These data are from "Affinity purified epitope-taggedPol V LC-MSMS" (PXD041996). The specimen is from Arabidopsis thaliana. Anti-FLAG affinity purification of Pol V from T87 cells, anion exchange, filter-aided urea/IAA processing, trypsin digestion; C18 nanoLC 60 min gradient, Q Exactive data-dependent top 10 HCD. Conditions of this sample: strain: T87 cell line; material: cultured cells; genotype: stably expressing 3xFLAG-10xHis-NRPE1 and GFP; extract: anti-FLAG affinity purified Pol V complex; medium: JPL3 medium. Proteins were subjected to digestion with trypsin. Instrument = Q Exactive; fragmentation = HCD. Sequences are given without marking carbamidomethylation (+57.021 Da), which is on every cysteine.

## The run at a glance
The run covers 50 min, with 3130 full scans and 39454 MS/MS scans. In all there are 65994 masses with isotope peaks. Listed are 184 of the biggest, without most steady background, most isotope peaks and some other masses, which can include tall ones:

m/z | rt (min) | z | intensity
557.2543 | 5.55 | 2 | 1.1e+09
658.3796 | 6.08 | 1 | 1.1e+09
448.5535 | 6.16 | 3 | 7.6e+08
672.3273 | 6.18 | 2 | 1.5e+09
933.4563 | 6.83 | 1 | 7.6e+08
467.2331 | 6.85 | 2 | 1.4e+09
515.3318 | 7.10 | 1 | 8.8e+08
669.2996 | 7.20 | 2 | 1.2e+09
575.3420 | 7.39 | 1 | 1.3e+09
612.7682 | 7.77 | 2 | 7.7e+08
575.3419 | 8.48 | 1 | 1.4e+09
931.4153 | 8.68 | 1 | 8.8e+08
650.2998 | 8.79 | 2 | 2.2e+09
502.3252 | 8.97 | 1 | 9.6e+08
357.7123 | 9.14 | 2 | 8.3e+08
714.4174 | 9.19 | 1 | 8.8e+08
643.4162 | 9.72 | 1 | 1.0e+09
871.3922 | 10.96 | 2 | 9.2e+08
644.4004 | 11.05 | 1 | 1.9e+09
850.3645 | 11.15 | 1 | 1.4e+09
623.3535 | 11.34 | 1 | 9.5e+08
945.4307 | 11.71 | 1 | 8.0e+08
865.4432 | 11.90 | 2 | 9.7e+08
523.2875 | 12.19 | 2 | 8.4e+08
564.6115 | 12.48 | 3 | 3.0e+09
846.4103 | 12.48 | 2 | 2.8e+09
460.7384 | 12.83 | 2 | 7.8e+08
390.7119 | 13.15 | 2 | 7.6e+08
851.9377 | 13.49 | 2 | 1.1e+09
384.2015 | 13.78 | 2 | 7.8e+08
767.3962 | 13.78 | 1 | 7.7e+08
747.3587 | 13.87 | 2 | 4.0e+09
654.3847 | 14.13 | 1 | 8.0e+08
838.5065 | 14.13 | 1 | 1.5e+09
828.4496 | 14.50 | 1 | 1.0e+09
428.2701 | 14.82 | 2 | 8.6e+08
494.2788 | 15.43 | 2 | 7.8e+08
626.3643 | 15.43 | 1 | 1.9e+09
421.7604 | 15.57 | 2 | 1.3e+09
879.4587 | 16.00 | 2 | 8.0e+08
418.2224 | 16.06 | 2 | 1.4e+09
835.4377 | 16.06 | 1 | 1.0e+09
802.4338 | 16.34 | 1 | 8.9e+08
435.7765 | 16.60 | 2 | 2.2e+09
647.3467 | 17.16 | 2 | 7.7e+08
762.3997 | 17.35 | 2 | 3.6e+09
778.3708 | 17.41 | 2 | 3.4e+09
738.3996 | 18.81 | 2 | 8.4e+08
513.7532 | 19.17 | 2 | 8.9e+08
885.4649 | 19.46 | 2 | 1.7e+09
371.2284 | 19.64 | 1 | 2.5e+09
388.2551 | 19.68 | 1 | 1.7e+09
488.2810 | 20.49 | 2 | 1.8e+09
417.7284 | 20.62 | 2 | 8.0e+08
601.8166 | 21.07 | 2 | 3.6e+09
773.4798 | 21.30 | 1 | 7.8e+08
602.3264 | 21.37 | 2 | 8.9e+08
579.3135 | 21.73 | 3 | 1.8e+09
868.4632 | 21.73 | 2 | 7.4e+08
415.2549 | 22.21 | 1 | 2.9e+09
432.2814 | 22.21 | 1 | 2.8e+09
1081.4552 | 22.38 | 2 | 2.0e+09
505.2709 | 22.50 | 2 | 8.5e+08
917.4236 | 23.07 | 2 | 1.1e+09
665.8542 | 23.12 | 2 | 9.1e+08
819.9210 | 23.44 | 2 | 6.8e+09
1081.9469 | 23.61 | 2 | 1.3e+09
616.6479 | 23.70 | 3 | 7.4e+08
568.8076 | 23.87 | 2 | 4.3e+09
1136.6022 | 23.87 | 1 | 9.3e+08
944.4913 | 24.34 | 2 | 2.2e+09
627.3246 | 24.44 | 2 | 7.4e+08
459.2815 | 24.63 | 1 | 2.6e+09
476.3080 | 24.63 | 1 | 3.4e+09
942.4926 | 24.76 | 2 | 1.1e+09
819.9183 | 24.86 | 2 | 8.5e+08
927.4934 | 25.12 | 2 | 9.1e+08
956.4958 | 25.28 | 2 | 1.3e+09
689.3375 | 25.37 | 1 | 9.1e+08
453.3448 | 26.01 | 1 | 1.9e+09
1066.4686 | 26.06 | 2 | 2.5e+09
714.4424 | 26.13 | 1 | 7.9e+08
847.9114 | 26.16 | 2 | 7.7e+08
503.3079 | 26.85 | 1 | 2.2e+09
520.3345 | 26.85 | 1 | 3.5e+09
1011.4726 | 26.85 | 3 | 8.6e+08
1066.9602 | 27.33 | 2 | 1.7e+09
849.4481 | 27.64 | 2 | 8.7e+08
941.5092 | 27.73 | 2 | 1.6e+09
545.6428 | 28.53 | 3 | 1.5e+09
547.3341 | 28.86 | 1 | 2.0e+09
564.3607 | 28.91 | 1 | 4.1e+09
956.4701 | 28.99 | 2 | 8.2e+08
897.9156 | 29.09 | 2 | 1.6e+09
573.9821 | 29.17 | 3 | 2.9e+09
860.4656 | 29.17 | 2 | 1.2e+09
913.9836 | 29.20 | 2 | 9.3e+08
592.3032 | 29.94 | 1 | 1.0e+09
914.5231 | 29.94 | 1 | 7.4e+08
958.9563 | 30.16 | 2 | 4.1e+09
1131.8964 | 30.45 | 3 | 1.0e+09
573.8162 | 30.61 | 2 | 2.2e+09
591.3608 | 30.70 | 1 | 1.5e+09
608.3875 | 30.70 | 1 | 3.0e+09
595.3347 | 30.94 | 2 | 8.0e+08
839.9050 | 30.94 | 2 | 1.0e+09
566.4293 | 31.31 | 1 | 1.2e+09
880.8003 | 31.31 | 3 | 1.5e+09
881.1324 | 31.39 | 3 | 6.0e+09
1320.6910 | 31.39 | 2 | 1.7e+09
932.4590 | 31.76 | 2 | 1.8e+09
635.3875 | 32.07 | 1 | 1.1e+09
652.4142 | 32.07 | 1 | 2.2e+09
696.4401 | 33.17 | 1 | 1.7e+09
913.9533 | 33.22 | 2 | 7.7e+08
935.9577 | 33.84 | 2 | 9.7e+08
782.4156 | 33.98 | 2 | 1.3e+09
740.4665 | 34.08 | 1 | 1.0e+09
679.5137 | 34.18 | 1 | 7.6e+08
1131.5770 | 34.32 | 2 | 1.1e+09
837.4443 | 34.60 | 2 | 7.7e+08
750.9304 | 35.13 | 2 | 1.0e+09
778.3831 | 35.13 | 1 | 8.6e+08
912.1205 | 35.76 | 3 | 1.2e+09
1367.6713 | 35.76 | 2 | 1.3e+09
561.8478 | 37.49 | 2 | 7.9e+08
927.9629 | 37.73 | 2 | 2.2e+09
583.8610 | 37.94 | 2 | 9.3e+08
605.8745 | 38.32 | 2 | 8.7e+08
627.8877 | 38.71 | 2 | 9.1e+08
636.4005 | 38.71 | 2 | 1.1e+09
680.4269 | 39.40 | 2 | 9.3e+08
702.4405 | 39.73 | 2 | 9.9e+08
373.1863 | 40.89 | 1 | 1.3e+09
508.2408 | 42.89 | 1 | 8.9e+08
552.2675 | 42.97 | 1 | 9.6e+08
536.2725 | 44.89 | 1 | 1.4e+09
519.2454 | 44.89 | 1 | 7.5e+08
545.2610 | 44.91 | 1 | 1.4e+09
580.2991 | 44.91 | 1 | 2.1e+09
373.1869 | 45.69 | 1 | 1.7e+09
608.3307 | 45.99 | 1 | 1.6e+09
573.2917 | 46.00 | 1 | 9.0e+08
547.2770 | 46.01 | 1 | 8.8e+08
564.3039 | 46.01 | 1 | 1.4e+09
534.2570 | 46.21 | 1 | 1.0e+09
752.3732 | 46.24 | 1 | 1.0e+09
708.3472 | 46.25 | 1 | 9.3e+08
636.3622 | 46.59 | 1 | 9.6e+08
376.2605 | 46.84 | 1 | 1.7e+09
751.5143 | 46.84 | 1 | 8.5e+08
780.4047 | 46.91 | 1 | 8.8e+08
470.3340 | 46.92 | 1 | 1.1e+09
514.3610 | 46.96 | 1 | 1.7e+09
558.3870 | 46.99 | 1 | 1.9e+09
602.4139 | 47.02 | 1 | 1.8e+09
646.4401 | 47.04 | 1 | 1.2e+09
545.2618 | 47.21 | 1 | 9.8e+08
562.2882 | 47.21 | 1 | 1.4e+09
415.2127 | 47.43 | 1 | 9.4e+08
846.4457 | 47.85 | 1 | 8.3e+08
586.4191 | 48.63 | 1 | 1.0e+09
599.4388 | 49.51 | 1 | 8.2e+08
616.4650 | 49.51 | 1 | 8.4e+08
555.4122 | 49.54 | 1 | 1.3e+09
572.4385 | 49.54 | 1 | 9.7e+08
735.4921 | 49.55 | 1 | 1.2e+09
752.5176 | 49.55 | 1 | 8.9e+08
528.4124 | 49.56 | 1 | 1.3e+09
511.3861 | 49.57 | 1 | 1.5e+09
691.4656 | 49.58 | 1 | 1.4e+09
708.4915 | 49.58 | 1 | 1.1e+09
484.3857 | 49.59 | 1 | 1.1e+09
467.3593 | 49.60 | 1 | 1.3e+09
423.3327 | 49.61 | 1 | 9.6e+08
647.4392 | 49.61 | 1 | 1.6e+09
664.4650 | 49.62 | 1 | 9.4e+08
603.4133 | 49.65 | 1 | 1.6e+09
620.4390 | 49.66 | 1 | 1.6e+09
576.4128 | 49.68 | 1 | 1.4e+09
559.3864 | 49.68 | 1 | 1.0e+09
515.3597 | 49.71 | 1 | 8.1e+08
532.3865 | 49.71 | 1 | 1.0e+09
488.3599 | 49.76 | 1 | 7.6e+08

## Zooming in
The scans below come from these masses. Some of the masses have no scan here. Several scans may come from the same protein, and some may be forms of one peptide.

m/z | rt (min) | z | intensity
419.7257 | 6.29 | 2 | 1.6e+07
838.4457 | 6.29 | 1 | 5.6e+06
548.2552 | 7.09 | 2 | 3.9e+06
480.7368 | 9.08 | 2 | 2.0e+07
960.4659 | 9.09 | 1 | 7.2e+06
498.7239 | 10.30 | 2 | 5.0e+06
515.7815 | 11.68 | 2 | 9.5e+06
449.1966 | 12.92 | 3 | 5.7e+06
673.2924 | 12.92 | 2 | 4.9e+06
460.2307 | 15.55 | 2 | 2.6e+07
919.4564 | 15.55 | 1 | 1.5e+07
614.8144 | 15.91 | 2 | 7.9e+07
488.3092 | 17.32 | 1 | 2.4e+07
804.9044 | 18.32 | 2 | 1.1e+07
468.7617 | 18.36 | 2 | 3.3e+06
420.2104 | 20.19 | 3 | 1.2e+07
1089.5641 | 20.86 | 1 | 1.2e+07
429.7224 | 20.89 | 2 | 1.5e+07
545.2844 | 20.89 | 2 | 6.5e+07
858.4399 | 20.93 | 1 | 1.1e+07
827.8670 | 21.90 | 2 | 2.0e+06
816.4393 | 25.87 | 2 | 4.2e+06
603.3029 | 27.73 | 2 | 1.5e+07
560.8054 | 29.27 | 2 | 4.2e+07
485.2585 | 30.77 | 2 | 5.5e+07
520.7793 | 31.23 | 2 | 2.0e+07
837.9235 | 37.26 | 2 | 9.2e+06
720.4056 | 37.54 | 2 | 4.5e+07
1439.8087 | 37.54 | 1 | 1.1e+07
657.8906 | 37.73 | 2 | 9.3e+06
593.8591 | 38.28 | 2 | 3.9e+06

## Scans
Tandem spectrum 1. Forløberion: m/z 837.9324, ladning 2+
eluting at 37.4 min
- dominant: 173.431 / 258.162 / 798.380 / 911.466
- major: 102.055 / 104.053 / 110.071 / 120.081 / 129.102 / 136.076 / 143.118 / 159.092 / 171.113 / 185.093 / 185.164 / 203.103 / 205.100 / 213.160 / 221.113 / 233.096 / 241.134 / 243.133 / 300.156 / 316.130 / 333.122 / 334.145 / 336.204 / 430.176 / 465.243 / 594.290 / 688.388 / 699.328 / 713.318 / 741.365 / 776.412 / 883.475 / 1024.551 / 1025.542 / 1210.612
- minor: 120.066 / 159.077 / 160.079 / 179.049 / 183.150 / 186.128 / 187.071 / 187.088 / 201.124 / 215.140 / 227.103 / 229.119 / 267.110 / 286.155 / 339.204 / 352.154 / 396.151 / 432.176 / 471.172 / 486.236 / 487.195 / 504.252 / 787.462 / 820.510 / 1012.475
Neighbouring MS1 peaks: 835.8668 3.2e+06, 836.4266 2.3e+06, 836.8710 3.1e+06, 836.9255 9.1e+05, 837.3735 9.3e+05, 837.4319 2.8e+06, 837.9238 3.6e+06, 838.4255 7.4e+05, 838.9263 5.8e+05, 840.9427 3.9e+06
Candidate: VVHEEFGILEGLMTT
Posterior probability: 0.90
Other contenders: none close
Source protein: Glyceraldehyde-3-phosphate dehydrogenase GAPCP1, chloroplastic (GAPCP1, Q9SAJ6) (or a close relative)
Fragment annotation: 911.466 (b8+), 798.380 (b7+), 300.156 (internal-LEG), 221.113 (y2+), 203.103 (y2-H2O+), 104.053 (imm. M), 120.081 (imm. F), 594.290 (b5+), 1024.551 (b9+), 1210.612 (b11+), 336.204 (b3+), 334.145 (y3-H2O+), 741.365 (b6+), 465.243 (b4+), 110.071 (imm. H), 102.055 (y1-H2O+), 504.252 (y5-H2O+), 120.066 (y1+), 396.151 (internal-HEE), 352.154 (y3+)

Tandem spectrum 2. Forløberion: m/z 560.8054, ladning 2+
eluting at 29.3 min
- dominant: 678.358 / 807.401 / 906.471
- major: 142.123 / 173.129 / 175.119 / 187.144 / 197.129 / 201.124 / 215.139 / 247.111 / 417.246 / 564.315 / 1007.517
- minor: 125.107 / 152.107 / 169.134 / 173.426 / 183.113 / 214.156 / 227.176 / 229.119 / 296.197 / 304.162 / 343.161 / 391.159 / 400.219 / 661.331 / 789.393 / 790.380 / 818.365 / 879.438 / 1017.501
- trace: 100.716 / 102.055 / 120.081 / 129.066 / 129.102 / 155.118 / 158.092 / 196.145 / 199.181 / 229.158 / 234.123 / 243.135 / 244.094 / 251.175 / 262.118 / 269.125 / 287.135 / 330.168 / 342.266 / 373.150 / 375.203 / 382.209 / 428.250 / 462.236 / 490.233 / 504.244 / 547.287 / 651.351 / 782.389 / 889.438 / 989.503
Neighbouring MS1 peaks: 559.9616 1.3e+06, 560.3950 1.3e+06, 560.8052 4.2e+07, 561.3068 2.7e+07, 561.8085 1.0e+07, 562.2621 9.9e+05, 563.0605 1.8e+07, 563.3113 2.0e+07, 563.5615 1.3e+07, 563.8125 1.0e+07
Candidate: LTVENFLER
Posterior probability: 0.99
Other contenders: none close
Source protein: Small ribosomal subunit protein uS4z (RPS9B, Q9LXG1) (or a close relative)
Fragment annotation: 807.401 (y6+), 906.471 (y7+), 678.358 (y5+), 187.144 (a2+), 215.139 (b2+), 1007.517 (y8+), 197.129 (b2-H2O+), 173.129 (internal-TV-CO), 175.119 (y1+), 201.124 (internal-TV), 564.315 (y4+), 417.246 (y3+), 296.197 (b3-H2O+), 789.393 (y6-H2O+), 304.162 (y2+), 229.119 (internal-VE), 661.331 (y5-NH3+), 790.380 (y6-NH3+), 183.113 (internal-TV-H2O), 343.161 (internal-VEN), 391.159 (internal-ENF), 400.219 (y3-NH3+), 287.135 (y2-NH3+), 120.081 (imm. F), 244.094 (internal-EN), 262.118 (internal-NF), 989.503 (y8-H2O+), 504.244 (internal-ENFL), 490.233 (internal-VENF), 889.438 (y7-NH3+), 158.092 (y1-NH3+), 234.123 (internal-NF-CO), 547.287 (y4-NH3+), 375.203 (internal-NFL), 373.150 (internal-ENF-H2O), 243.135 (internal-LE), 330.168 (internal-TVE), 102.055 (imm. E)

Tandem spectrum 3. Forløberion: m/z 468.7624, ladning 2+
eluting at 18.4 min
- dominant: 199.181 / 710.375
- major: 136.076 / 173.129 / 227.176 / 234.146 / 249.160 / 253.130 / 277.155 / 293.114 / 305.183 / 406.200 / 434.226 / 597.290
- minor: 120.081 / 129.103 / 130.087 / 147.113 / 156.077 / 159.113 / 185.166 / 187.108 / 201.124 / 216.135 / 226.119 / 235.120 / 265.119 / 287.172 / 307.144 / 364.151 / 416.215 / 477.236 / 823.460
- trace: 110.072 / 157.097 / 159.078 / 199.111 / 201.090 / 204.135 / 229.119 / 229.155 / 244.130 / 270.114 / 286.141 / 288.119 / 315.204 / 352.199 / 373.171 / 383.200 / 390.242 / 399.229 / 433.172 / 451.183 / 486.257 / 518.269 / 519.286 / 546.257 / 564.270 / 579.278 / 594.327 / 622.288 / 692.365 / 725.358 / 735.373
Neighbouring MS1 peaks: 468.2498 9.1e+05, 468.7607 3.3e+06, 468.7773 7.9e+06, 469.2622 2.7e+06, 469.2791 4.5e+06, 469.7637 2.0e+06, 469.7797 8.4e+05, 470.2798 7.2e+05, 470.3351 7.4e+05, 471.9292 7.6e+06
Candidate: VSGVEIVPH
Posterior probability: 0.80
Other contenders: none close
Source protein: NEDD8-activating enzyme E1 catalytic subunit (ECR1, O65041), if the peptide is right
Fragment annotation: 253.130 (y2+), 235.120 (y2-H2O+), 156.077 (y1+), 216.135 (a3+), 159.113 (a2+), 226.119 (b3-H2O+), 187.108 (b2+), 110.072 (imm. H), 244.130 (b3+), 352.199 (y3+), 594.327 (y5+)

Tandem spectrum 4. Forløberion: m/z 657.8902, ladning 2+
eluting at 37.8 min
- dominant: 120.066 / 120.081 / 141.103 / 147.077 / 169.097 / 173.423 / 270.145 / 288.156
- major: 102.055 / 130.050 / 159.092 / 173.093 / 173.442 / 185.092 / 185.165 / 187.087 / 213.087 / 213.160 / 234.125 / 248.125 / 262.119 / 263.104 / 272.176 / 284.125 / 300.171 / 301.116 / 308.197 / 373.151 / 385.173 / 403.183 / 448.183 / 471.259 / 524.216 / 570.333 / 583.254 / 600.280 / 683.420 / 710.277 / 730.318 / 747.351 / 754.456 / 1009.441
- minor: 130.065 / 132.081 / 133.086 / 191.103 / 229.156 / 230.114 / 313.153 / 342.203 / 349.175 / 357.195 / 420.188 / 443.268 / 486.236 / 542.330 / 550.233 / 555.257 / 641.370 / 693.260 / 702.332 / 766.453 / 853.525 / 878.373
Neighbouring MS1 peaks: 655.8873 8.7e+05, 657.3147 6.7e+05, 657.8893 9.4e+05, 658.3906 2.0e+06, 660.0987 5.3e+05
Candidate: LVAPPLYVLTTQ
Posterior probability: 0.99
Other contenders: none close
Source protein: Eukaryotic translation initiation factor 2 subunit alpha homolog (At2g40290, Q9SIZ2)
Fragment annotation: 147.077 (y1+), 248.125 (y2+), 185.165 (a2+), 130.050 (y1-NH3+), 213.160 (b2+), 754.456 (b7+), 230.114 (y2-H2O+), 853.525 (b8+), 349.175 (y3+)

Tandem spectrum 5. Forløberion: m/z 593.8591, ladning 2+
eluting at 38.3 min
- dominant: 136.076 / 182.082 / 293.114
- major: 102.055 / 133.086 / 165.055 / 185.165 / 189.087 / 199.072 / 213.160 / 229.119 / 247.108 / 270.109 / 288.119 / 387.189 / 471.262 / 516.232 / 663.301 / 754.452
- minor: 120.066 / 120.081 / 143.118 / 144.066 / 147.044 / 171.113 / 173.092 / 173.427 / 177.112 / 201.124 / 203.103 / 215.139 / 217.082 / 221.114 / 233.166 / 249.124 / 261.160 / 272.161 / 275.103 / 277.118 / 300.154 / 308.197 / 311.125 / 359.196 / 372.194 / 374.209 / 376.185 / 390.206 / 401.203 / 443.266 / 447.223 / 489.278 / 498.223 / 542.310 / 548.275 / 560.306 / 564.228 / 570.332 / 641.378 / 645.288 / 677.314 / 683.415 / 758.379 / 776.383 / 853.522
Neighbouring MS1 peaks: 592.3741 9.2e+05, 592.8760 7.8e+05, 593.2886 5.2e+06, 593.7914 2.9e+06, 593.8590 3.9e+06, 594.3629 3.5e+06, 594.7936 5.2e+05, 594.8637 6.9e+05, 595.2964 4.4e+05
Compared with scan 4, this peptide measures about 128.06 Da lighter. Shared peaks include scan 4's b2+, b7+ and b8+. Moved by the same mass: scan 4's y2+ to 120.066 (y1+ here), y3+ to 221.114 (y2+ here).
Candidate: LVAPPLYVLTT
Posterior probability: 0.80
Other contenders: none close
Source protein: Eukaryotic translation initiation factor 2 subunit alpha homolog (At2g40290, Q9SIZ2) (or a close relative), if the peptide is right
Fragment annotation: 136.076 (imm. Y), 185.165 (a2+), 213.160 (b2+), 102.055 (y1-H2O+), 754.452 (b7+), 221.114 (y2+), 203.103 (y2-H2O+), 120.066 (y1+), 853.522 (b8+)

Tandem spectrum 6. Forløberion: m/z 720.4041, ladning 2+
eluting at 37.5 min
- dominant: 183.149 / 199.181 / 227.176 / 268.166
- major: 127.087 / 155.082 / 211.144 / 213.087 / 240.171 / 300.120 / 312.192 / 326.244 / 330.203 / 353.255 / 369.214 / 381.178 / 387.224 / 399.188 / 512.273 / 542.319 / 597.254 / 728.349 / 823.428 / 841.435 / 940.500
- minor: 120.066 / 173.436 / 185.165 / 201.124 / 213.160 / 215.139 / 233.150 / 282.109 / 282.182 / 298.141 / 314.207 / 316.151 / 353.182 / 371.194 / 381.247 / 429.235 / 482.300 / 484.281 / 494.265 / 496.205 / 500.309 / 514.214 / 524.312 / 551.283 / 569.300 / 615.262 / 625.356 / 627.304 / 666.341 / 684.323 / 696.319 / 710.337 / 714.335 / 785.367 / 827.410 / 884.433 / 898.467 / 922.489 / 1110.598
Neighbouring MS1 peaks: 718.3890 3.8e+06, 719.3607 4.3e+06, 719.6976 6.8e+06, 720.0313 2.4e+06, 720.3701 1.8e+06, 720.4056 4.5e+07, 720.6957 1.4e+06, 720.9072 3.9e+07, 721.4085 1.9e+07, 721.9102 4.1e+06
Candidate: ILVTDPDSVLGPLT
Posterior probability: 0.99
Other contenders: none close
Source protein: Eukaryotic translation initiation factor 2 subunit alpha homolog (At2g40290, Q9SIZ2)
Fragment annotation: 227.176 (b2+), 199.181 (a2+), 268.166 (internal-LGP), 330.203 (y3+), 387.224 (y4+), 369.214 (y4-H2O+), 512.273 (internal-PDSVL), 841.435 (b8+), 940.500 (b9+), 542.319 (b5+), 312.192 (y3-H2O+), 300.120 (internal-PDS), 399.188 (internal-PDSV), 326.244 (b3+), 823.428 (b8-H2O+), 500.309 (y5+), 922.489 (b9-H2O+), 381.247 (internal-LGPL), 429.235 (internal-LVTD), 215.139 (y2-H2O+), 282.109 (internal-PDS-H2O), 233.150 (y2+), 120.066 (y1+), 298.141 (internal-VTD-H2O), 316.151 (internal-VTD), 524.312 (b5-H2O+), 482.300 (y5-H2O+), 1110.598 (b11+), 314.207 (internal-LVT)

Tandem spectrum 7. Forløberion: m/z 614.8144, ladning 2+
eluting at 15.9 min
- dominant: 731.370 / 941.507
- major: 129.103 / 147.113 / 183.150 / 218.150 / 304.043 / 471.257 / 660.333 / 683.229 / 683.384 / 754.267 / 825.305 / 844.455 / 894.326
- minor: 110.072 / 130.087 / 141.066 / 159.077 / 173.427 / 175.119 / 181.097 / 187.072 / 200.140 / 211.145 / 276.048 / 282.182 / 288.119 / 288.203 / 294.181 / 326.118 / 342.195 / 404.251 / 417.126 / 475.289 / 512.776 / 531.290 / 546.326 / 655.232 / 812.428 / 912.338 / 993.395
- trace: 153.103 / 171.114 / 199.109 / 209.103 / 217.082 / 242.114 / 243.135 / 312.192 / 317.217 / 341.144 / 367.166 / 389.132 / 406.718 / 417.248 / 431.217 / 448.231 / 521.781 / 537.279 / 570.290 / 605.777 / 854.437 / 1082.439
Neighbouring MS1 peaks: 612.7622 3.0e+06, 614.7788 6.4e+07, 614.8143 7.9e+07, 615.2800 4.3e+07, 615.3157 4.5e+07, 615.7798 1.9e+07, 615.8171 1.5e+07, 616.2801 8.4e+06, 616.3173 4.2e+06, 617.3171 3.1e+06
Candidate: ADTPIAENEIR
Posterior probability: 0.99
Other contenders: none close
Source protein: T20H2.2 protein (T20H2.2, Q9LNU5)
Fragment annotation: 731.370 (y6+), 941.507 (y8+), 844.455 (y7+), 183.150 (internal-PI-CO), 471.257 (y8++), 660.333 (y5+), 288.203 (y2+), 531.290 (y4+), 187.072 (b2+), 211.145 (internal-PI), 175.119 (y1+), 512.776 (y9-H2O++), 294.181 (internal-TPI-H2O), 288.119 (b3+), 159.077 (a2+), 282.182 (internal-PIA), 181.097 (internal-TP-H2O), 171.114 (internal-TP-CO), 521.781 (y9++), 367.166 (b4-H2O+), 217.082 (internal-DT), 312.192 (internal-TPI), 417.248 (y3+), 570.290 (y10-H2O++), 243.135 (internal-EI), 199.109 (internal-TP)

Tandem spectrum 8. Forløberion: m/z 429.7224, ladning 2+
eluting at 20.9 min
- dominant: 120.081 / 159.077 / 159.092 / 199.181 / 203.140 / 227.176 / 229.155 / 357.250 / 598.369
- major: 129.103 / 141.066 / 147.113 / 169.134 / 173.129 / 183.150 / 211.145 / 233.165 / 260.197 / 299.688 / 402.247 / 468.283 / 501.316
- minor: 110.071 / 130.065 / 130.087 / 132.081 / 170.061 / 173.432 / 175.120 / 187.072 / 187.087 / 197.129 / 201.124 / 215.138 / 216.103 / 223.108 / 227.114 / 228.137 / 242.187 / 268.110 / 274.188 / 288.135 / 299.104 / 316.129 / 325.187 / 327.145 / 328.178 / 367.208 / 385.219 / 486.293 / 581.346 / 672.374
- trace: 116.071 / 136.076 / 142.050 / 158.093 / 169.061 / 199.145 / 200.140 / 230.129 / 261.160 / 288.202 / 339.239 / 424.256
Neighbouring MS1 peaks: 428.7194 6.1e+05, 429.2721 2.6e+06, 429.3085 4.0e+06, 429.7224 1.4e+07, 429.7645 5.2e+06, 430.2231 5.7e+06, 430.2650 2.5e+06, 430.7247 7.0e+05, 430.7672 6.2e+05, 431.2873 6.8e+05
Candidate: DAWEPLK
Posterior probability: 0.99
Other contenders: none close
Source protein: T20H2.2 protein (T20H2.2, Q9LNU5)
Fragment annotation: 159.077 (a2+), 357.250 (y3+), 159.092 (imm. W), 147.113 (y1+), 468.283 (y4-H2O+), 260.197 (y2+), 129.103 (y1-H2O+), 672.374 (y5+), 130.087 (y1-NH3+), 486.293 (y4+), 187.072 (b2+), 328.178 (y5-NH3++), 242.187 (y2-H2O+), 339.239 (y3-H2O+), 169.061 (b2-H2O+)

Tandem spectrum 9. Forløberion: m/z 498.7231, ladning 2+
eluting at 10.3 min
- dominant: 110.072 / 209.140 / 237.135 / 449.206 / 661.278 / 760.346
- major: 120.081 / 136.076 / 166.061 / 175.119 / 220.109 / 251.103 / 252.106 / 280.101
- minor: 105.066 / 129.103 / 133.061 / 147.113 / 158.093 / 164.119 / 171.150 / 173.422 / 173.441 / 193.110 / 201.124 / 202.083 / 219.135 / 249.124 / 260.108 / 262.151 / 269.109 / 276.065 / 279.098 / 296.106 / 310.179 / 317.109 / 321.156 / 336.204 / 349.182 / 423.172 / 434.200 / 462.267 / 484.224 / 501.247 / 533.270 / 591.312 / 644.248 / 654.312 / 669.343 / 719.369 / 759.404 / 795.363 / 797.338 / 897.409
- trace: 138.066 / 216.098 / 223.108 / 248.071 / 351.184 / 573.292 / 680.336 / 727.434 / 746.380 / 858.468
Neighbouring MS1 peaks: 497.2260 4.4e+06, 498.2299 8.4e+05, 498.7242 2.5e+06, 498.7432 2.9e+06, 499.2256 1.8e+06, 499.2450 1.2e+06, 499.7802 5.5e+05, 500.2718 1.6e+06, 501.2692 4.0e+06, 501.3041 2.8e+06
Candidate: SNDFVGDSR
Posterior probability: 0.85
Other contenders: none close
Source protein: Glyceraldehyde-3-phosphate dehydrogenase GAPCP1, chloroplastic (GAPCP1, Q9SAJ6)
Fragment annotation: 175.119 (y1+), 120.081 (imm. F), 262.151 (y2+), 533.270 (y5+), 434.200 (y4+), 317.109 (b3+), 158.093 (y1-NH3+), 795.363 (y7+), 202.083 (b2+), 680.336 (y6+)

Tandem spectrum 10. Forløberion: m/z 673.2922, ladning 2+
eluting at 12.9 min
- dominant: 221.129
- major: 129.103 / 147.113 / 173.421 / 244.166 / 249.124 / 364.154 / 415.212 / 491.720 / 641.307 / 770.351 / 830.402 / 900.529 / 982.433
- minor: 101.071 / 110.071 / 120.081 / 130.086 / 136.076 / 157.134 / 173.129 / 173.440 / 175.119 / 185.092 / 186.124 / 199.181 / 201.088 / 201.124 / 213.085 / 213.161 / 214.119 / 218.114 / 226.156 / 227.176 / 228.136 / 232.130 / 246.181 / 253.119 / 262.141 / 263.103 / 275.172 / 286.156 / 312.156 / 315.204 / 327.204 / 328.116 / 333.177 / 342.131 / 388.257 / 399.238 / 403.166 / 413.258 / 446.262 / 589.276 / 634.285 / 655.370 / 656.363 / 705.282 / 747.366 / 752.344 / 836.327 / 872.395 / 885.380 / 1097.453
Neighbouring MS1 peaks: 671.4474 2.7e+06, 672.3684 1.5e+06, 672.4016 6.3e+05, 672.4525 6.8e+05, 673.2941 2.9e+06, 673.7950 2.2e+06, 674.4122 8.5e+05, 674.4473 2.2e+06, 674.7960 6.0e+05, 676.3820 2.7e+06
Candidate: TFDPDEPEHMK
Posterior probability: 0.99
Other contenders: none close
Source protein: NEDD8-activating enzyme E1 catalytic subunit (ECR1, O65041)
Fragment annotation: 221.129 (a2+), 982.433 (y8+), 641.307 (y5+), 491.720 (y8++), 147.113 (y1+), 249.124 (b2+), 364.154 (b3+), 129.103 (y1-H2O+), 770.351 (y6+), 415.212 (y3+), 885.380 (y7+), 213.085 (internal-DP), 120.081 (imm. F), 110.071 (imm. H), 752.344 (y6-H2O+), 130.086 (y1-NH3+), 342.131 (internal-PDE), 263.103 (internal-FD), 705.282 (internal-PDEPEH), 185.092 (internal-DP-CO), 312.156 (y5-H2O++), 1097.453 (y9+), 328.116 (internal-DPD)

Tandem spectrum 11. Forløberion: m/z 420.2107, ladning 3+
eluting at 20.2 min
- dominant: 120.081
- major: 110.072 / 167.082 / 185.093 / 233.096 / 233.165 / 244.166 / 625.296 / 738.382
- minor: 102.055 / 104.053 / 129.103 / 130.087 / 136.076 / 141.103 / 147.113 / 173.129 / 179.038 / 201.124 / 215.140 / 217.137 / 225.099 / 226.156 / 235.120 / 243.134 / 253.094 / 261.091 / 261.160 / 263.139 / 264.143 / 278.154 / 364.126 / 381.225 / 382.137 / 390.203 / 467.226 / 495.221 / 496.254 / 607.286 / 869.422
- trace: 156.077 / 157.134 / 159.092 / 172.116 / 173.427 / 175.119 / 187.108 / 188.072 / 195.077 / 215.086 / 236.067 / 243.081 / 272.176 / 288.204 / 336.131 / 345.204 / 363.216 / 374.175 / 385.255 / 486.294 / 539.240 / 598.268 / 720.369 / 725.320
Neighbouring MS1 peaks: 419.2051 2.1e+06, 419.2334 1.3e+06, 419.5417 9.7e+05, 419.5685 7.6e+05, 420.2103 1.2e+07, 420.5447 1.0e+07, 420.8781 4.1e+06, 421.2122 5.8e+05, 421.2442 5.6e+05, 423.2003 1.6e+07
Candidate: FIEMLEDHPK
Posterior probability: 0.99
Other contenders: none close
Source protein: NEDD8-activating enzyme E1 catalytic subunit (ECR1, O65041)
Fragment annotation: 120.081 (imm. F), 233.165 (a2+), 244.166 (y2+), 110.072 (imm. H), 625.296 (y5+), 233.096 (internal-EM-CO), 738.382 (y6+), 382.137 (internal-EDH), 215.140 (internal-IE-CO), 129.103 (y1-H2O+), 243.134 (internal-IE), 261.160 (b2+), 147.113 (y1+), 381.225 (y3+), 496.254 (y4+), 607.286 (y5-H2O+), 390.203 (b3+), 253.094 (internal-DH), 364.126 (internal-EDH-H2O), 226.156 (y2-H2O+), 495.221 (internal-LEDH), 261.091 (internal-EM), 102.055 (imm. E), 225.099 (internal-DH-CO), 235.120 (internal-HP), 104.053 (imm. M), 130.087 (y1-NH3+), 869.422 (y7+), 363.216 (y3-H2O+), 720.369 (y6-H2O+), 243.081 (internal-EM-H2O), 374.175 (internal-IEM)

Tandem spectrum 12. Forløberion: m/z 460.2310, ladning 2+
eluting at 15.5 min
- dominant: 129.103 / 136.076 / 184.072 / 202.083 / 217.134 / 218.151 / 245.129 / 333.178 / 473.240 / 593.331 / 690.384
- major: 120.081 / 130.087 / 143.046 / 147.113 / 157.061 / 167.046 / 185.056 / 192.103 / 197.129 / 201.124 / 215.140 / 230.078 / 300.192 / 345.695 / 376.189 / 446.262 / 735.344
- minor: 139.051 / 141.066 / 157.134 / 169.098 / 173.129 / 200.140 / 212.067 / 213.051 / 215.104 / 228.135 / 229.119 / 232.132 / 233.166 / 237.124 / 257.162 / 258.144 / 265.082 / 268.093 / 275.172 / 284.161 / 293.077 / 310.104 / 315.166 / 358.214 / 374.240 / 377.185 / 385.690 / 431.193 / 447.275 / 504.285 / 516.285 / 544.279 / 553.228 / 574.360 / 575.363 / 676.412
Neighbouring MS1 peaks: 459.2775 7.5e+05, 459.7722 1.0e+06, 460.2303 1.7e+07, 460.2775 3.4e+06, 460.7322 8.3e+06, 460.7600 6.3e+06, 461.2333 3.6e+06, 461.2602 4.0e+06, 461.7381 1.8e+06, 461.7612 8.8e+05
Candidate: NDPFIDAK
Posterior probability: 0.99
Other contenders: none close
Source protein: Glyceraldehyde-3-phosphate dehydrogenase GAPCP1, chloroplastic (GAPCP1, Q9SAJ6) (or a close relative)
Fragment annotation: 218.151 (y2+), 690.384 (y6+), 245.129 (internal-PF), 593.331 (y5+), 129.103 (y1-H2O+), 217.134 (internal-PF-CO), 473.240 (internal-DPFI), 202.083 (a2+), 333.178 (y3+), 446.262 (y4+), 147.113 (y1+), 230.078 (b2+), 201.124 (y2-NH3+), 345.695 (y6++), 120.081 (imm. F), 376.189 (internal-FID), 130.087 (y1-NH3+), 358.214 (internal-PFI), 200.140 (y2-H2O+), 229.119 (internal-ID), 544.279 (internal-PFIDA), 213.051 (b2-NH3+), 212.067 (b2-H2O+), 310.104 (b3-NH3+), 315.166 (y3-H2O+)

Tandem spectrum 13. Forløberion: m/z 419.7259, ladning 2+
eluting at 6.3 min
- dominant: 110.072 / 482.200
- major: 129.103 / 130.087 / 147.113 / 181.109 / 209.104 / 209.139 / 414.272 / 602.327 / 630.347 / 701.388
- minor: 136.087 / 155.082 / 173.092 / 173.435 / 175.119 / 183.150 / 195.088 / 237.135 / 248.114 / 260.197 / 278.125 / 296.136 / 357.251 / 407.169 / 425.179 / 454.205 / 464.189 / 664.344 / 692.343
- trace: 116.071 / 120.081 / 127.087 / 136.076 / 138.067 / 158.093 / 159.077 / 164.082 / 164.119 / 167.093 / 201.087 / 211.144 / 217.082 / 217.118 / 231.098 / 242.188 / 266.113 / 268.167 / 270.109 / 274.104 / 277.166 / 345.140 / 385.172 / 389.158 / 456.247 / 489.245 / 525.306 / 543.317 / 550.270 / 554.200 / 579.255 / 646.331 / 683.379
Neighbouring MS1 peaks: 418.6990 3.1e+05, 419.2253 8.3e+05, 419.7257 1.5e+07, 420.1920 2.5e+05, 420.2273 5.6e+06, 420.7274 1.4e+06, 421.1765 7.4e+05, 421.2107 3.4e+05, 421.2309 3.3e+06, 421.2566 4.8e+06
Candidate: HASEGPLK
Posterior probability: 0.99
Other contenders: none close
Source protein: Glyceraldehyde-3-phosphate dehydrogenase GAPCP1, chloroplastic (GAPCP1, Q9SAJ6)
Fragment annotation: 110.072 (imm. H), 482.200 (b5+), 209.104 (b2+), 147.113 (y1+), 701.388 (y7+), 130.087 (y1-NH3+), 129.103 (y1-H2O+), 181.109 (a2+), 414.272 (y4+), 630.347 (y6+), 464.189 (b5-H2O+), 357.251 (y3+), 664.344 (a7+), 425.179 (b4+), 296.136 (b3+), 407.169 (b4-H2O+), 155.082 (internal-GP), 454.205 (a5+), 260.197 (y2+), 183.150 (internal-PL-CO), 278.125 (b3-H2O+), 692.343 (b7+), 543.317 (y5+), 268.167 (internal-GPL), 127.087 (internal-GP-CO), 525.306 (y5-H2O+), 579.255 (b6+), 211.144 (internal-PL), 274.104 (internal-SEG), 683.379 (y7-H2O+), 217.082 (internal-SE), 242.188 (y2-H2O+), 159.077 (internal-AS), 345.140 (internal-ASEG)

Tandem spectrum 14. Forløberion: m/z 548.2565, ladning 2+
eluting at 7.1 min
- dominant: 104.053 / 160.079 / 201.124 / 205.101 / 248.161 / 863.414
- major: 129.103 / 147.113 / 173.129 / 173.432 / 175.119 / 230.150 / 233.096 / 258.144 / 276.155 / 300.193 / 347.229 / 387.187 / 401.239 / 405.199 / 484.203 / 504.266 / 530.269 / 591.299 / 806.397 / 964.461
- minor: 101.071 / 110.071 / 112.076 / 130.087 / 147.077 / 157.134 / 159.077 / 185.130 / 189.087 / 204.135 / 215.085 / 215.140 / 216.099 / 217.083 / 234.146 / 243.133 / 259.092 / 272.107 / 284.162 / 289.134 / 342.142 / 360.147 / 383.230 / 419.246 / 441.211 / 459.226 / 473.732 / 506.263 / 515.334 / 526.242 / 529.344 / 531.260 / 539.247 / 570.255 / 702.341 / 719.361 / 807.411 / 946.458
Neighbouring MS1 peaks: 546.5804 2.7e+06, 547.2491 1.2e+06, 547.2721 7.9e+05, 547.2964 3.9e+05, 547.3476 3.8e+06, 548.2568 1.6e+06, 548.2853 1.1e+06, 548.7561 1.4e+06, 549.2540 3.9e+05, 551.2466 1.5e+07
Candidate: MTGSQSVEEK
Posterior probability: 0.99
Other contenders: none close
Source protein: Protein RETICULATA-RELATED 3, chloroplastic (RER3, Q9C9Z2)
Fragment annotation: 863.414 (y8+), 205.101 (a2+), 104.053 (imm. M), 964.461 (y9+), 591.299 (y5+), 129.103 (y1-H2O+), 147.113 (y1+), 233.096 (b2+), 806.397 (y7+), 387.187 (y3-H2O+), 405.199 (y3+), 504.266 (y4+), 276.155 (y2+), 258.144 (y2-H2O+), 159.077 (internal-TG), 130.087 (y1-NH3+), 719.361 (y6+), 539.247 (precursor-H2O++), 272.107 (b3-H2O+), 101.071 (imm. Q), 215.085 (b2-H2O+), 216.099 (internal-SQ), 473.732 (y9-H2O++), 946.458 (y9-H2O+), 259.092 (internal-EE)

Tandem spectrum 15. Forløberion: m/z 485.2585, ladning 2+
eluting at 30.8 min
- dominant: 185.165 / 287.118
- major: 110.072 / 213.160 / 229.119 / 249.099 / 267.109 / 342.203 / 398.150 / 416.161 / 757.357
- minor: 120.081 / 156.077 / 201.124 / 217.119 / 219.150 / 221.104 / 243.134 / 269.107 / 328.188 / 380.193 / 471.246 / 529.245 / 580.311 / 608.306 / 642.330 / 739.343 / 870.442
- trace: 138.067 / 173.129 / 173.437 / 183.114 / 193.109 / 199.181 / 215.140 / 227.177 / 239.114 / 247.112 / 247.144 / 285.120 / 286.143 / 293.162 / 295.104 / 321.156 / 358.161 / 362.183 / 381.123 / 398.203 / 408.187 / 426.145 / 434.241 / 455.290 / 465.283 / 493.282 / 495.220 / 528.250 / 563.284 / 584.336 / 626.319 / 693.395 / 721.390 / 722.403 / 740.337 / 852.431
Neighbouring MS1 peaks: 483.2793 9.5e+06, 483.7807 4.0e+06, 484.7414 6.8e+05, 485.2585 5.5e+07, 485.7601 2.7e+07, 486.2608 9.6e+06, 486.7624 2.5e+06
Candidate: VLDLIEHM
Posterior probability: 0.99
Other contenders: none close
Source protein: Glyceraldehyde-3-phosphate dehydrogenase GAPCP1, chloroplastic (GAPCP1, Q9SAJ6) (or a close relative)
Fragment annotation: 185.165 (a2+), 287.118 (y2+), 110.072 (imm. H), 757.357 (y6+), 416.161 (y3+), 267.109 (internal-EH), 398.150 (y3-H2O+), 213.160 (b2+), 229.119 (internal-LD), 249.099 (internal-EH-H2O), 342.203 (internal-LDL), 328.188 (b3+), 529.245 (y4+), 642.330 (y5+), 201.124 (internal-LD-CO), 269.107 (y2-H2O+), 870.442 (y7+), 380.193 (internal-IEH), 471.246 (internal-DLIE), 243.134 (internal-IE), 739.343 (y6-H2O+), 493.282 (internal-LIEH), 239.114 (internal-EH-CO), 199.181 (internal-LI-CO), 227.177 (internal-LI), 362.183 (internal-IEH-H2O), 455.290 (internal-LDLI), 852.431 (y7-H2O+), 215.140 (internal-IE-CO)

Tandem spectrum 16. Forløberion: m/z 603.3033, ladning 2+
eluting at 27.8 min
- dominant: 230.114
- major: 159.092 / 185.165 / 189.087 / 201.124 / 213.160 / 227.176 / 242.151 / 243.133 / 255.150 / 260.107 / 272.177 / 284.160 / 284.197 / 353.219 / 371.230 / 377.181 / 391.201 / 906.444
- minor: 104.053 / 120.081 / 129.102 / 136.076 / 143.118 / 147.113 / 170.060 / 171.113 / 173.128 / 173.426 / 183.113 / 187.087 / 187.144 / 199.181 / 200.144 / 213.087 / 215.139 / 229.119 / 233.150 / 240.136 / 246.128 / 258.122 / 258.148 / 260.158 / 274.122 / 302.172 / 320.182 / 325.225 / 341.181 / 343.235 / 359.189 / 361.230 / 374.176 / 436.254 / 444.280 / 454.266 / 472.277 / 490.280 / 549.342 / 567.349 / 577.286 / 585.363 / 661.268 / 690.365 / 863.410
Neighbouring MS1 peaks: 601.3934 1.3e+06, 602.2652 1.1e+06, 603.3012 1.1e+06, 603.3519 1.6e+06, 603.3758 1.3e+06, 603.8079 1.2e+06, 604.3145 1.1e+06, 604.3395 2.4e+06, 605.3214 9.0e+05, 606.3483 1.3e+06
Candidate: QTIGWTDWAK
Posterior probability: 0.35
Other contenders: none close
Source protein: Dicarboxylate transporter 1, chloroplastic (DIT1, Q9LXV3), if the peptide is right
Fragment annotation: 230.114 (b2+), 159.092 (imm. W), 201.124 (y2-NH3+), 147.113 (y1+), 129.102 (y1-H2O+), 213.087 (b2-NH3+), 863.410 (y7+)

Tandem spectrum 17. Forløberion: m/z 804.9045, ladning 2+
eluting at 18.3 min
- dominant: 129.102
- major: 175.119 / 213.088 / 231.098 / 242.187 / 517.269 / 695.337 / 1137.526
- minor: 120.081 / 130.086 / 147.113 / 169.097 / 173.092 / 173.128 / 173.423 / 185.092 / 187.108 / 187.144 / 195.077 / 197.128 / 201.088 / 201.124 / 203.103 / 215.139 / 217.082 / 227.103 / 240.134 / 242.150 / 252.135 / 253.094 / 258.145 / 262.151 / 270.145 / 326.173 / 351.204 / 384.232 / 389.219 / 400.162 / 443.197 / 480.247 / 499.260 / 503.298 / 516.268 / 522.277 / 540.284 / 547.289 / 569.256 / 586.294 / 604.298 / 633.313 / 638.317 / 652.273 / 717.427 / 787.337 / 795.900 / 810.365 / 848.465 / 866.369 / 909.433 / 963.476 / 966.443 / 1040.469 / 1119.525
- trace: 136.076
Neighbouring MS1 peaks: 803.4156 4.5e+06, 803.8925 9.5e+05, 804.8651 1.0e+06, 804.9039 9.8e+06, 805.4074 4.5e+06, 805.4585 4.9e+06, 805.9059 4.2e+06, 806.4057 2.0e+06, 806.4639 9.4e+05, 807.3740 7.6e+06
Candidate: ETIKPMVDGGTEGFK
Posterior probability: 0.99
Other contenders: none close
Source protein: NEDD8-activating enzyme E1 catalytic subunit (ECR1, O65041)
Fragment annotation: 129.102 (y1-H2O+), 1137.526 (y11+), 695.337 (y7+), 213.088 (b2-H2O+), 231.098 (b2+), 810.365 (y8+), 326.173 (b3-H2O+), 633.313 (y12++), 351.204 (y3+), 147.113 (y1+), 909.433 (y9+), 120.081 (imm. F), 443.197 (internal-PMVD), 1040.469 (y10+), 480.247 (y4+), 130.086 (y1-NH3+), 1119.525 (y11-H2O+), 795.900 (precursor-H2O++), 638.317 (y6+), 203.103 (a2+)

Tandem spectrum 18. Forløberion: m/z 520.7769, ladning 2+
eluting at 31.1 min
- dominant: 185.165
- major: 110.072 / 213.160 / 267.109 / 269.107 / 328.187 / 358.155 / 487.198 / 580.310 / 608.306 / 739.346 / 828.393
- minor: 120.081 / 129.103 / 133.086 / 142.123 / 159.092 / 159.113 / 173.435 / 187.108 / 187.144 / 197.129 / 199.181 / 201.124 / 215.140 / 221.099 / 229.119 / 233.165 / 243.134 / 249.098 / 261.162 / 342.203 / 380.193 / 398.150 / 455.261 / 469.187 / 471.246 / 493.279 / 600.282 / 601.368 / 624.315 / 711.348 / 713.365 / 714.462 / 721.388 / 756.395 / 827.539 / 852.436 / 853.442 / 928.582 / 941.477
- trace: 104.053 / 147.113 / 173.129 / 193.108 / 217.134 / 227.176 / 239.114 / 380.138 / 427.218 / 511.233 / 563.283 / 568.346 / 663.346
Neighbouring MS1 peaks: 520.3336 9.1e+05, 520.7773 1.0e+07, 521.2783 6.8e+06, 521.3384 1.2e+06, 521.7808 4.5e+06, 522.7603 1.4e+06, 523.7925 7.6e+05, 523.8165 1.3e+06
Compared with scan 15, this peptide measures about 71.04 Da heavier. The peaks in common include that scan's b2+ and b3+. Moved by the same mass: scan 15's y2+ to 358.155 (y3+ here), y3+ to 487.198 (y4+ here), y4+ to 600.282 (y5+ here), y5+ to 713.365 (y6+ here), y6+ to 828.393 (y7+ here).
Candidate: VLDLIEHMA
Posterior probability: 0.99
Other contenders: none close
Source protein: Glyceraldehyde-3-phosphate dehydrogenase GAPCP1, chloroplastic (GAPCP1, Q9SAJ6) (or a close relative)
Fragment annotation: 185.165 (a2+), 358.155 (y3+), 828.393 (y7+), 110.072 (imm. H), 213.160 (b2+), 328.187 (b3+), 267.109 (internal-EH), 487.198 (y4+), 269.107 (internal-HM), 380.193 (internal-IEH), 229.119 (internal-LD), 249.098 (internal-EH-H2O), 201.124 (internal-LD-CO), 600.282 (y5+), 243.134 (internal-IE), 398.150 (internal-EHM), 713.365 (y6+), 215.140 (internal-IE-CO), 342.203 (internal-LDL), 469.187 (y4-H2O+), 941.477 (y8+), 221.099 (y2+), 199.181 (internal-LI-CO), 493.279 (internal-LIEH), 471.246 (y8++), 511.233 (internal-IEHM), 104.053 (imm. M), 380.138 (internal-EHM-H2O), 239.114 (internal-EH-CO), 227.176 (internal-LI)

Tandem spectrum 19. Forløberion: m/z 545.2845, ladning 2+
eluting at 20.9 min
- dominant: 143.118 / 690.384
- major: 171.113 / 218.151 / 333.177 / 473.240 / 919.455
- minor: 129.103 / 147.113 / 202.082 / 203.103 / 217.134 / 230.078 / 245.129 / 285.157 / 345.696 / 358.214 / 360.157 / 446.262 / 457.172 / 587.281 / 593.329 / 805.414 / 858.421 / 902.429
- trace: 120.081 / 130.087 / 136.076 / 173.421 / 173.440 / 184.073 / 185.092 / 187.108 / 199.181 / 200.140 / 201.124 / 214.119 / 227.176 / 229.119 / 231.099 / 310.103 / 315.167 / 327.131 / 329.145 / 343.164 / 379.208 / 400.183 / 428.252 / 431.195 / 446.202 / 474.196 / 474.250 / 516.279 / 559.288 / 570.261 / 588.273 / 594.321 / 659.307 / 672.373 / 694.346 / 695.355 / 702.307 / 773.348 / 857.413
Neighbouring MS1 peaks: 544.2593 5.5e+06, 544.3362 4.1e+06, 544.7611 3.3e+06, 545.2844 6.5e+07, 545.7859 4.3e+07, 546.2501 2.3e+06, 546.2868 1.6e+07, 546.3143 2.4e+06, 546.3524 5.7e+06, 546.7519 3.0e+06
Relative to scan 12, the neutral mass is about 170.11 Da heavier. The peaks in common include that scan's y1+, y2+, y3+, y4+, y5+, y6+ and y6++. Shifted by that mass: that scan's b2+ to 400.183 (b4+ here).
Candidate: AVNDPFIDAK
Posterior probability: 0.99
Other contenders: none close
Source protein: Glyceraldehyde-3-phosphate dehydrogenase GAPCP1, chloroplastic (GAPCP1, Q9SAJ6) (or a close relative)
Fragment annotation: 143.118 (a2+), 690.384 (y6+), 171.113 (b2+), 919.455 (y8+), 473.240 (internal-DPFI), 333.177 (y3+), 218.151 (y2+), 245.129 (internal-PF), 446.262 (y4+), 805.414 (y7+), 593.329 (y5+), 230.078 (internal-ND), 217.134 (internal-PF-CO), 902.429 (y8-NH3+), 147.113 (y1+), 358.214 (internal-PFI), 345.696 (y6++), 360.157 (internal-DPF), 202.082 (internal-ND-CO), 129.103 (y1-H2O+), 285.157 (b3+), 327.131 (internal-NDP), 672.373 (y6-H2O+), 201.124 (y2-NH3+), 214.119 (internal-VN), 120.081 (imm. F), 474.196 (internal-NDPF), 329.145 (internal-VND), 200.140 (y2-H2O+), 400.183 (b4+), 130.087 (y1-NH3+), 229.119 (internal-ID), 428.252 (y4-H2O+), 315.167 (y3-H2O+)

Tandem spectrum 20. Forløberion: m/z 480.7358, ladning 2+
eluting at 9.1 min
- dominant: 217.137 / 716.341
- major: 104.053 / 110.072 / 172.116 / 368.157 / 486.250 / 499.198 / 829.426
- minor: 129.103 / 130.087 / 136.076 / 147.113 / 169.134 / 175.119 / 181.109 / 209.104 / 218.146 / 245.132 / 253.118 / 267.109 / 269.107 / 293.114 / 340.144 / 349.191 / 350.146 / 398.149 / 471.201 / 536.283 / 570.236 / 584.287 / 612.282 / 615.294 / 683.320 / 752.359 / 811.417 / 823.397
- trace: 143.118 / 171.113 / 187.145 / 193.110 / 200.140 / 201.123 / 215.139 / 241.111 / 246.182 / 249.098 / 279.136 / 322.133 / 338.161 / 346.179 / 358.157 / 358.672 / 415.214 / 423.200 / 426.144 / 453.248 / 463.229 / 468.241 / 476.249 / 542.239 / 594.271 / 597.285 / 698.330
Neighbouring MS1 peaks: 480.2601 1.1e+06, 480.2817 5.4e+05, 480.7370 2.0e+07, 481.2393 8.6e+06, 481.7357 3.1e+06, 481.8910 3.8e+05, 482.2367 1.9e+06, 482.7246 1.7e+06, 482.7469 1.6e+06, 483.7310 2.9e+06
Candidate: MLTEHMAK
Posterior probability: 0.99
Other contenders: none close
Source protein: Eukaryotic translation initiation factor 2 subunit alpha homolog (At2g40290, Q9SIZ2)
Fragment annotation: 217.137 (a2+), 716.341 (y6+), 368.157 (internal-TEH), 104.053 (imm. M), 110.072 (imm. H), 486.250 (y4+), 499.198 (internal-TEHM), 829.426 (y7+), 269.107 (internal-HM), 147.113 (y1+), 349.191 (y3+), 129.103 (y1-H2O+), 245.132 (b2+), 615.294 (y5+), 612.282 (b5+), 130.087 (y1-NH3+), 267.109 (internal-EH), 350.146 (internal-TEH-H2O), 398.149 (internal-EHM), 340.144 (internal-HMA), 584.287 (a5+), 811.417 (y7-H2O+), 698.330 (y6-H2O+), 358.672 (y6++), 201.123 (y2-NH3+), 597.285 (y5-H2O+), 249.098 (internal-EH-H2O), 594.271 (b5-H2O+), 200.140 (y2-H2O+), 187.145 (internal-LT-CO), 468.241 (y4-H2O+), 241.111 (internal-HM-CO), 215.139 (internal-LT), 415.214 (y7++), 346.179 (b3+)

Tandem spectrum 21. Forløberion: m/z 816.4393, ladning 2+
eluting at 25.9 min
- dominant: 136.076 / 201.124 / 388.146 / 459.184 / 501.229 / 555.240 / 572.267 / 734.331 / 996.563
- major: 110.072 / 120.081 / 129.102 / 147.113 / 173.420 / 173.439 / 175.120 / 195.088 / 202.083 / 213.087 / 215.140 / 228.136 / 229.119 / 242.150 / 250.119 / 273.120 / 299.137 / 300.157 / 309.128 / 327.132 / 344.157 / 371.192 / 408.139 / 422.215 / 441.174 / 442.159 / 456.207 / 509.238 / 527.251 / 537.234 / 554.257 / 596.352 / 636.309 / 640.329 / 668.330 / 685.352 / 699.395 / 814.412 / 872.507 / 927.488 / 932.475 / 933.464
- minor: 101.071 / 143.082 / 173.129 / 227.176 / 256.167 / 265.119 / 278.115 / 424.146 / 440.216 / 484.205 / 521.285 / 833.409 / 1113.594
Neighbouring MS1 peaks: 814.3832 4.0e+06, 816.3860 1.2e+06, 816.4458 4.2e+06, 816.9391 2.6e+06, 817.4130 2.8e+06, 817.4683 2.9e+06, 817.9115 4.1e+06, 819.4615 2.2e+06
Candidate: HGNLVDPGFVPGPGLR
Posterior probability: 0.90
Other contenders: none close
Source protein: NEDD8-activating enzyme E1 catalytic subunit (ECR1, O65041)
Fragment annotation: 996.563 (y10+), 636.309 (b6+), 110.072 (imm. H), 422.215 (b4+), 309.128 (b3+), 175.120 (y1+), 195.088 (b2+), 596.352 (y6+), 120.081 (imm. F), 521.285 (b5+)

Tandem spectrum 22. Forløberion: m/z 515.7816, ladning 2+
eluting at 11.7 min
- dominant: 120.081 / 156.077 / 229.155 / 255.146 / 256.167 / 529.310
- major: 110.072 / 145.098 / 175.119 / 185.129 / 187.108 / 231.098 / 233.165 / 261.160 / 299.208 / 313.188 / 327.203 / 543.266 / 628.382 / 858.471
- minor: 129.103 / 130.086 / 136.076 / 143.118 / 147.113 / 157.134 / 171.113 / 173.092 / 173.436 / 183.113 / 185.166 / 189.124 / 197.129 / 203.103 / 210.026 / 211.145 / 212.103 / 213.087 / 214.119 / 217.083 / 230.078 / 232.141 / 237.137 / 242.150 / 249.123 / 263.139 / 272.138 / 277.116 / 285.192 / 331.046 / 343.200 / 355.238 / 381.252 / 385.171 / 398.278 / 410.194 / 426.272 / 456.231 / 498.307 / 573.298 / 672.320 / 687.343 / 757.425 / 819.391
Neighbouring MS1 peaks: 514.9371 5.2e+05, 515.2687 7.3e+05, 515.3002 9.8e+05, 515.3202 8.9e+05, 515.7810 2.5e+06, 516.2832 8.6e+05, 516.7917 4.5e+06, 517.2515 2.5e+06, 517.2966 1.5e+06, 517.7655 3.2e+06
Candidate: TATEVPSAVR
Posterior probability: 0.99
Other contenders: none close
Source protein: Glyceraldehyde-3-phosphate dehydrogenase GAPCP1, chloroplastic (GAPCP1, Q9SAJ6)
Fragment annotation: 529.310 (y5+), 175.119 (y1+), 145.098 (a2+), 858.471 (y8+), 628.382 (y6+), 173.092 (b2+), 757.425 (y7+), 385.171 (b4-H2O+)

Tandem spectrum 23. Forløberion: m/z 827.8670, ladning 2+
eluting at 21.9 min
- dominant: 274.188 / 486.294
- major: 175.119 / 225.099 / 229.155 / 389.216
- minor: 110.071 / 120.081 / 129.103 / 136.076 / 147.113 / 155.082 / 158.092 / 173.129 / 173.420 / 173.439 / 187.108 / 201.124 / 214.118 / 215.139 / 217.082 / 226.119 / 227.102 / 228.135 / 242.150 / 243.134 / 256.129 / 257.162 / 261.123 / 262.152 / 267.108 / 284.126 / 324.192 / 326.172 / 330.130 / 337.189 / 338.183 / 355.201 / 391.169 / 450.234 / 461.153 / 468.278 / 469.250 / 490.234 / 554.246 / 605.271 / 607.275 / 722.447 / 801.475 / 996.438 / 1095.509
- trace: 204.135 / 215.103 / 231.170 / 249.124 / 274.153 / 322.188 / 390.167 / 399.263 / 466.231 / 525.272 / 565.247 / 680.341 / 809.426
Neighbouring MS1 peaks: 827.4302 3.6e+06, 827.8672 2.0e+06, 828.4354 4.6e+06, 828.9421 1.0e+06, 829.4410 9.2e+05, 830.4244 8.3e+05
Against scan 9, the neutral mass is about 658.29 Da heavier. The peaks in common include scan 9's y1+, y2+ and y6+.
Candidate: TDEDVVSNDFVGDSR
Posterior probability: 0.75
Other contenders: none close
Source protein: Glyceraldehyde-3-phosphate dehydrogenase GAPCP1, chloroplastic (GAPCP1, Q9SAJ6), if the peptide is right
Fragment annotation: 175.119 (y1+), 120.081 (imm. F), 996.438 (y9+), 1095.509 (y10+), 217.082 (b2+), 262.152 (y2+), 158.092 (y1-NH3+), 461.153 (b4+), 680.341 (y6+)

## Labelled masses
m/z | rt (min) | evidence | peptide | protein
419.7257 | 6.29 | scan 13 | HASEGPLK | GAPCP1
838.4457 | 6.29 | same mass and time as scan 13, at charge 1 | HASEGPLK | GAPCP1
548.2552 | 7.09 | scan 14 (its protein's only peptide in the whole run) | MTGSQSVEEK | RER3 (rests on one peptide)
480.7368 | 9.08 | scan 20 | MLTEHMAK | At2g40290
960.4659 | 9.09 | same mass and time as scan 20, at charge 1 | MLTEHMAK | At2g40290
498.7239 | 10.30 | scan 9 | SNDFVGDSR | GAPCP1
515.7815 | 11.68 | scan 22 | TATEVPSAVR | GAPCP1
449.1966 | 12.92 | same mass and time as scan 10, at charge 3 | TFDPDEPEHMK | ECR1
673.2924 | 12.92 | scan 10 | TFDPDEPEHMK | ECR1
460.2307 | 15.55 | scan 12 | NDPFIDAK | GAPCP1 (or a close relative)
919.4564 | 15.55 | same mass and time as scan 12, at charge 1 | NDPFIDAK | GAPCP1 (or a close relative)
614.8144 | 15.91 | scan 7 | ADTPIAENEIR | T20H2.2
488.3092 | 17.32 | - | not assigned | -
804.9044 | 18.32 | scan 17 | ETIKPMVDGGTEGFK | ECR1
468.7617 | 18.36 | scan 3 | VSGVEIVPH (uncertain) | ECR1, if the peptide is right
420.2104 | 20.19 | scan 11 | FIEMLEDHPK | ECR1
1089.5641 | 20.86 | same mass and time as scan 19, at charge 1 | AVNDPFIDAK | GAPCP1 (or a close relative)
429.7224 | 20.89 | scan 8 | DAWEPLK | T20H2.2
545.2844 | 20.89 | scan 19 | AVNDPFIDAK | GAPCP1 (or a close relative)
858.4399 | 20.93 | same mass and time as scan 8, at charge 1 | DAWEPLK | T20H2.2
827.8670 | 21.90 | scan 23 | TDEDVVSNDFVGDSR (uncertain) | GAPCP1, if the peptide is right
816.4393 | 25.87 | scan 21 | HGNLVDPGFVPGPGLR | ECR1
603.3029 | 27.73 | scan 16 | QTIGWTDWAK (only a guess) | DIT1, if the peptide is right
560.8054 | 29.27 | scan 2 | LTVENFLER | RPS9B (or a close relative)
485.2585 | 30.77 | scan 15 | VLDLIEHM | GAPCP1 (or a close relative)
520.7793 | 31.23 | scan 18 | VLDLIEHMA | GAPCP1 (or a close relative)
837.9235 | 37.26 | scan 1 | VVHEEFGILEGLMTT | GAPCP1 (or a close relative)
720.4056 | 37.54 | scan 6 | ILVTDPDSVLGPLT | At2g40290
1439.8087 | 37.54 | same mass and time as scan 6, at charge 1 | ILVTDPDSVLGPLT | At2g40290
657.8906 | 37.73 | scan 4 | LVAPPLYVLTTQ | At2g40290
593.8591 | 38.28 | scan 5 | LVAPPLYVLTT (uncertain) | At2g40290 (or a close relative), if the peptide is right

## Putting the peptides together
- Scans 1, 9, 12, 13, 15, 18, 19 and 22: 8 peptides of Glyceraldehyde-3-phosphate dehydrogenase GAPCP1, chloroplastic (GAPCP1, Q9SAJ6). These scans cover residues 70-79, 115-124, 247-261, 348-355, 367-375 and 408-416 of its 422 residues. 5 of the peptides could also come from a close relative. Scan 23 may belong here too.
- Scans 4, 6 and 20: 3 peptides of Eukaryotic translation initiation factor 2 subunit alpha homolog (At2g40290, Q9SIZ2). These scans cover residues 151-164, 245-256 and 301-308 of its 344 residues. Scan 5 may belong here too.
- Scans 7 and 8: 2 peptides of T20H2.2 protein (T20H2.2, Q9LNU5). These scans cover residues 58-64 and 235-245 of its 538 residues.
- Scans 10, 11, 17 and 21: 4 peptides of NEDD8-activating enzyme E1 catalytic subunit (ECR1, O65041). These scans cover residues 25-40, 171-185, 244-254 and 359-368 of its 454 residues. Scan 3 may belong here too.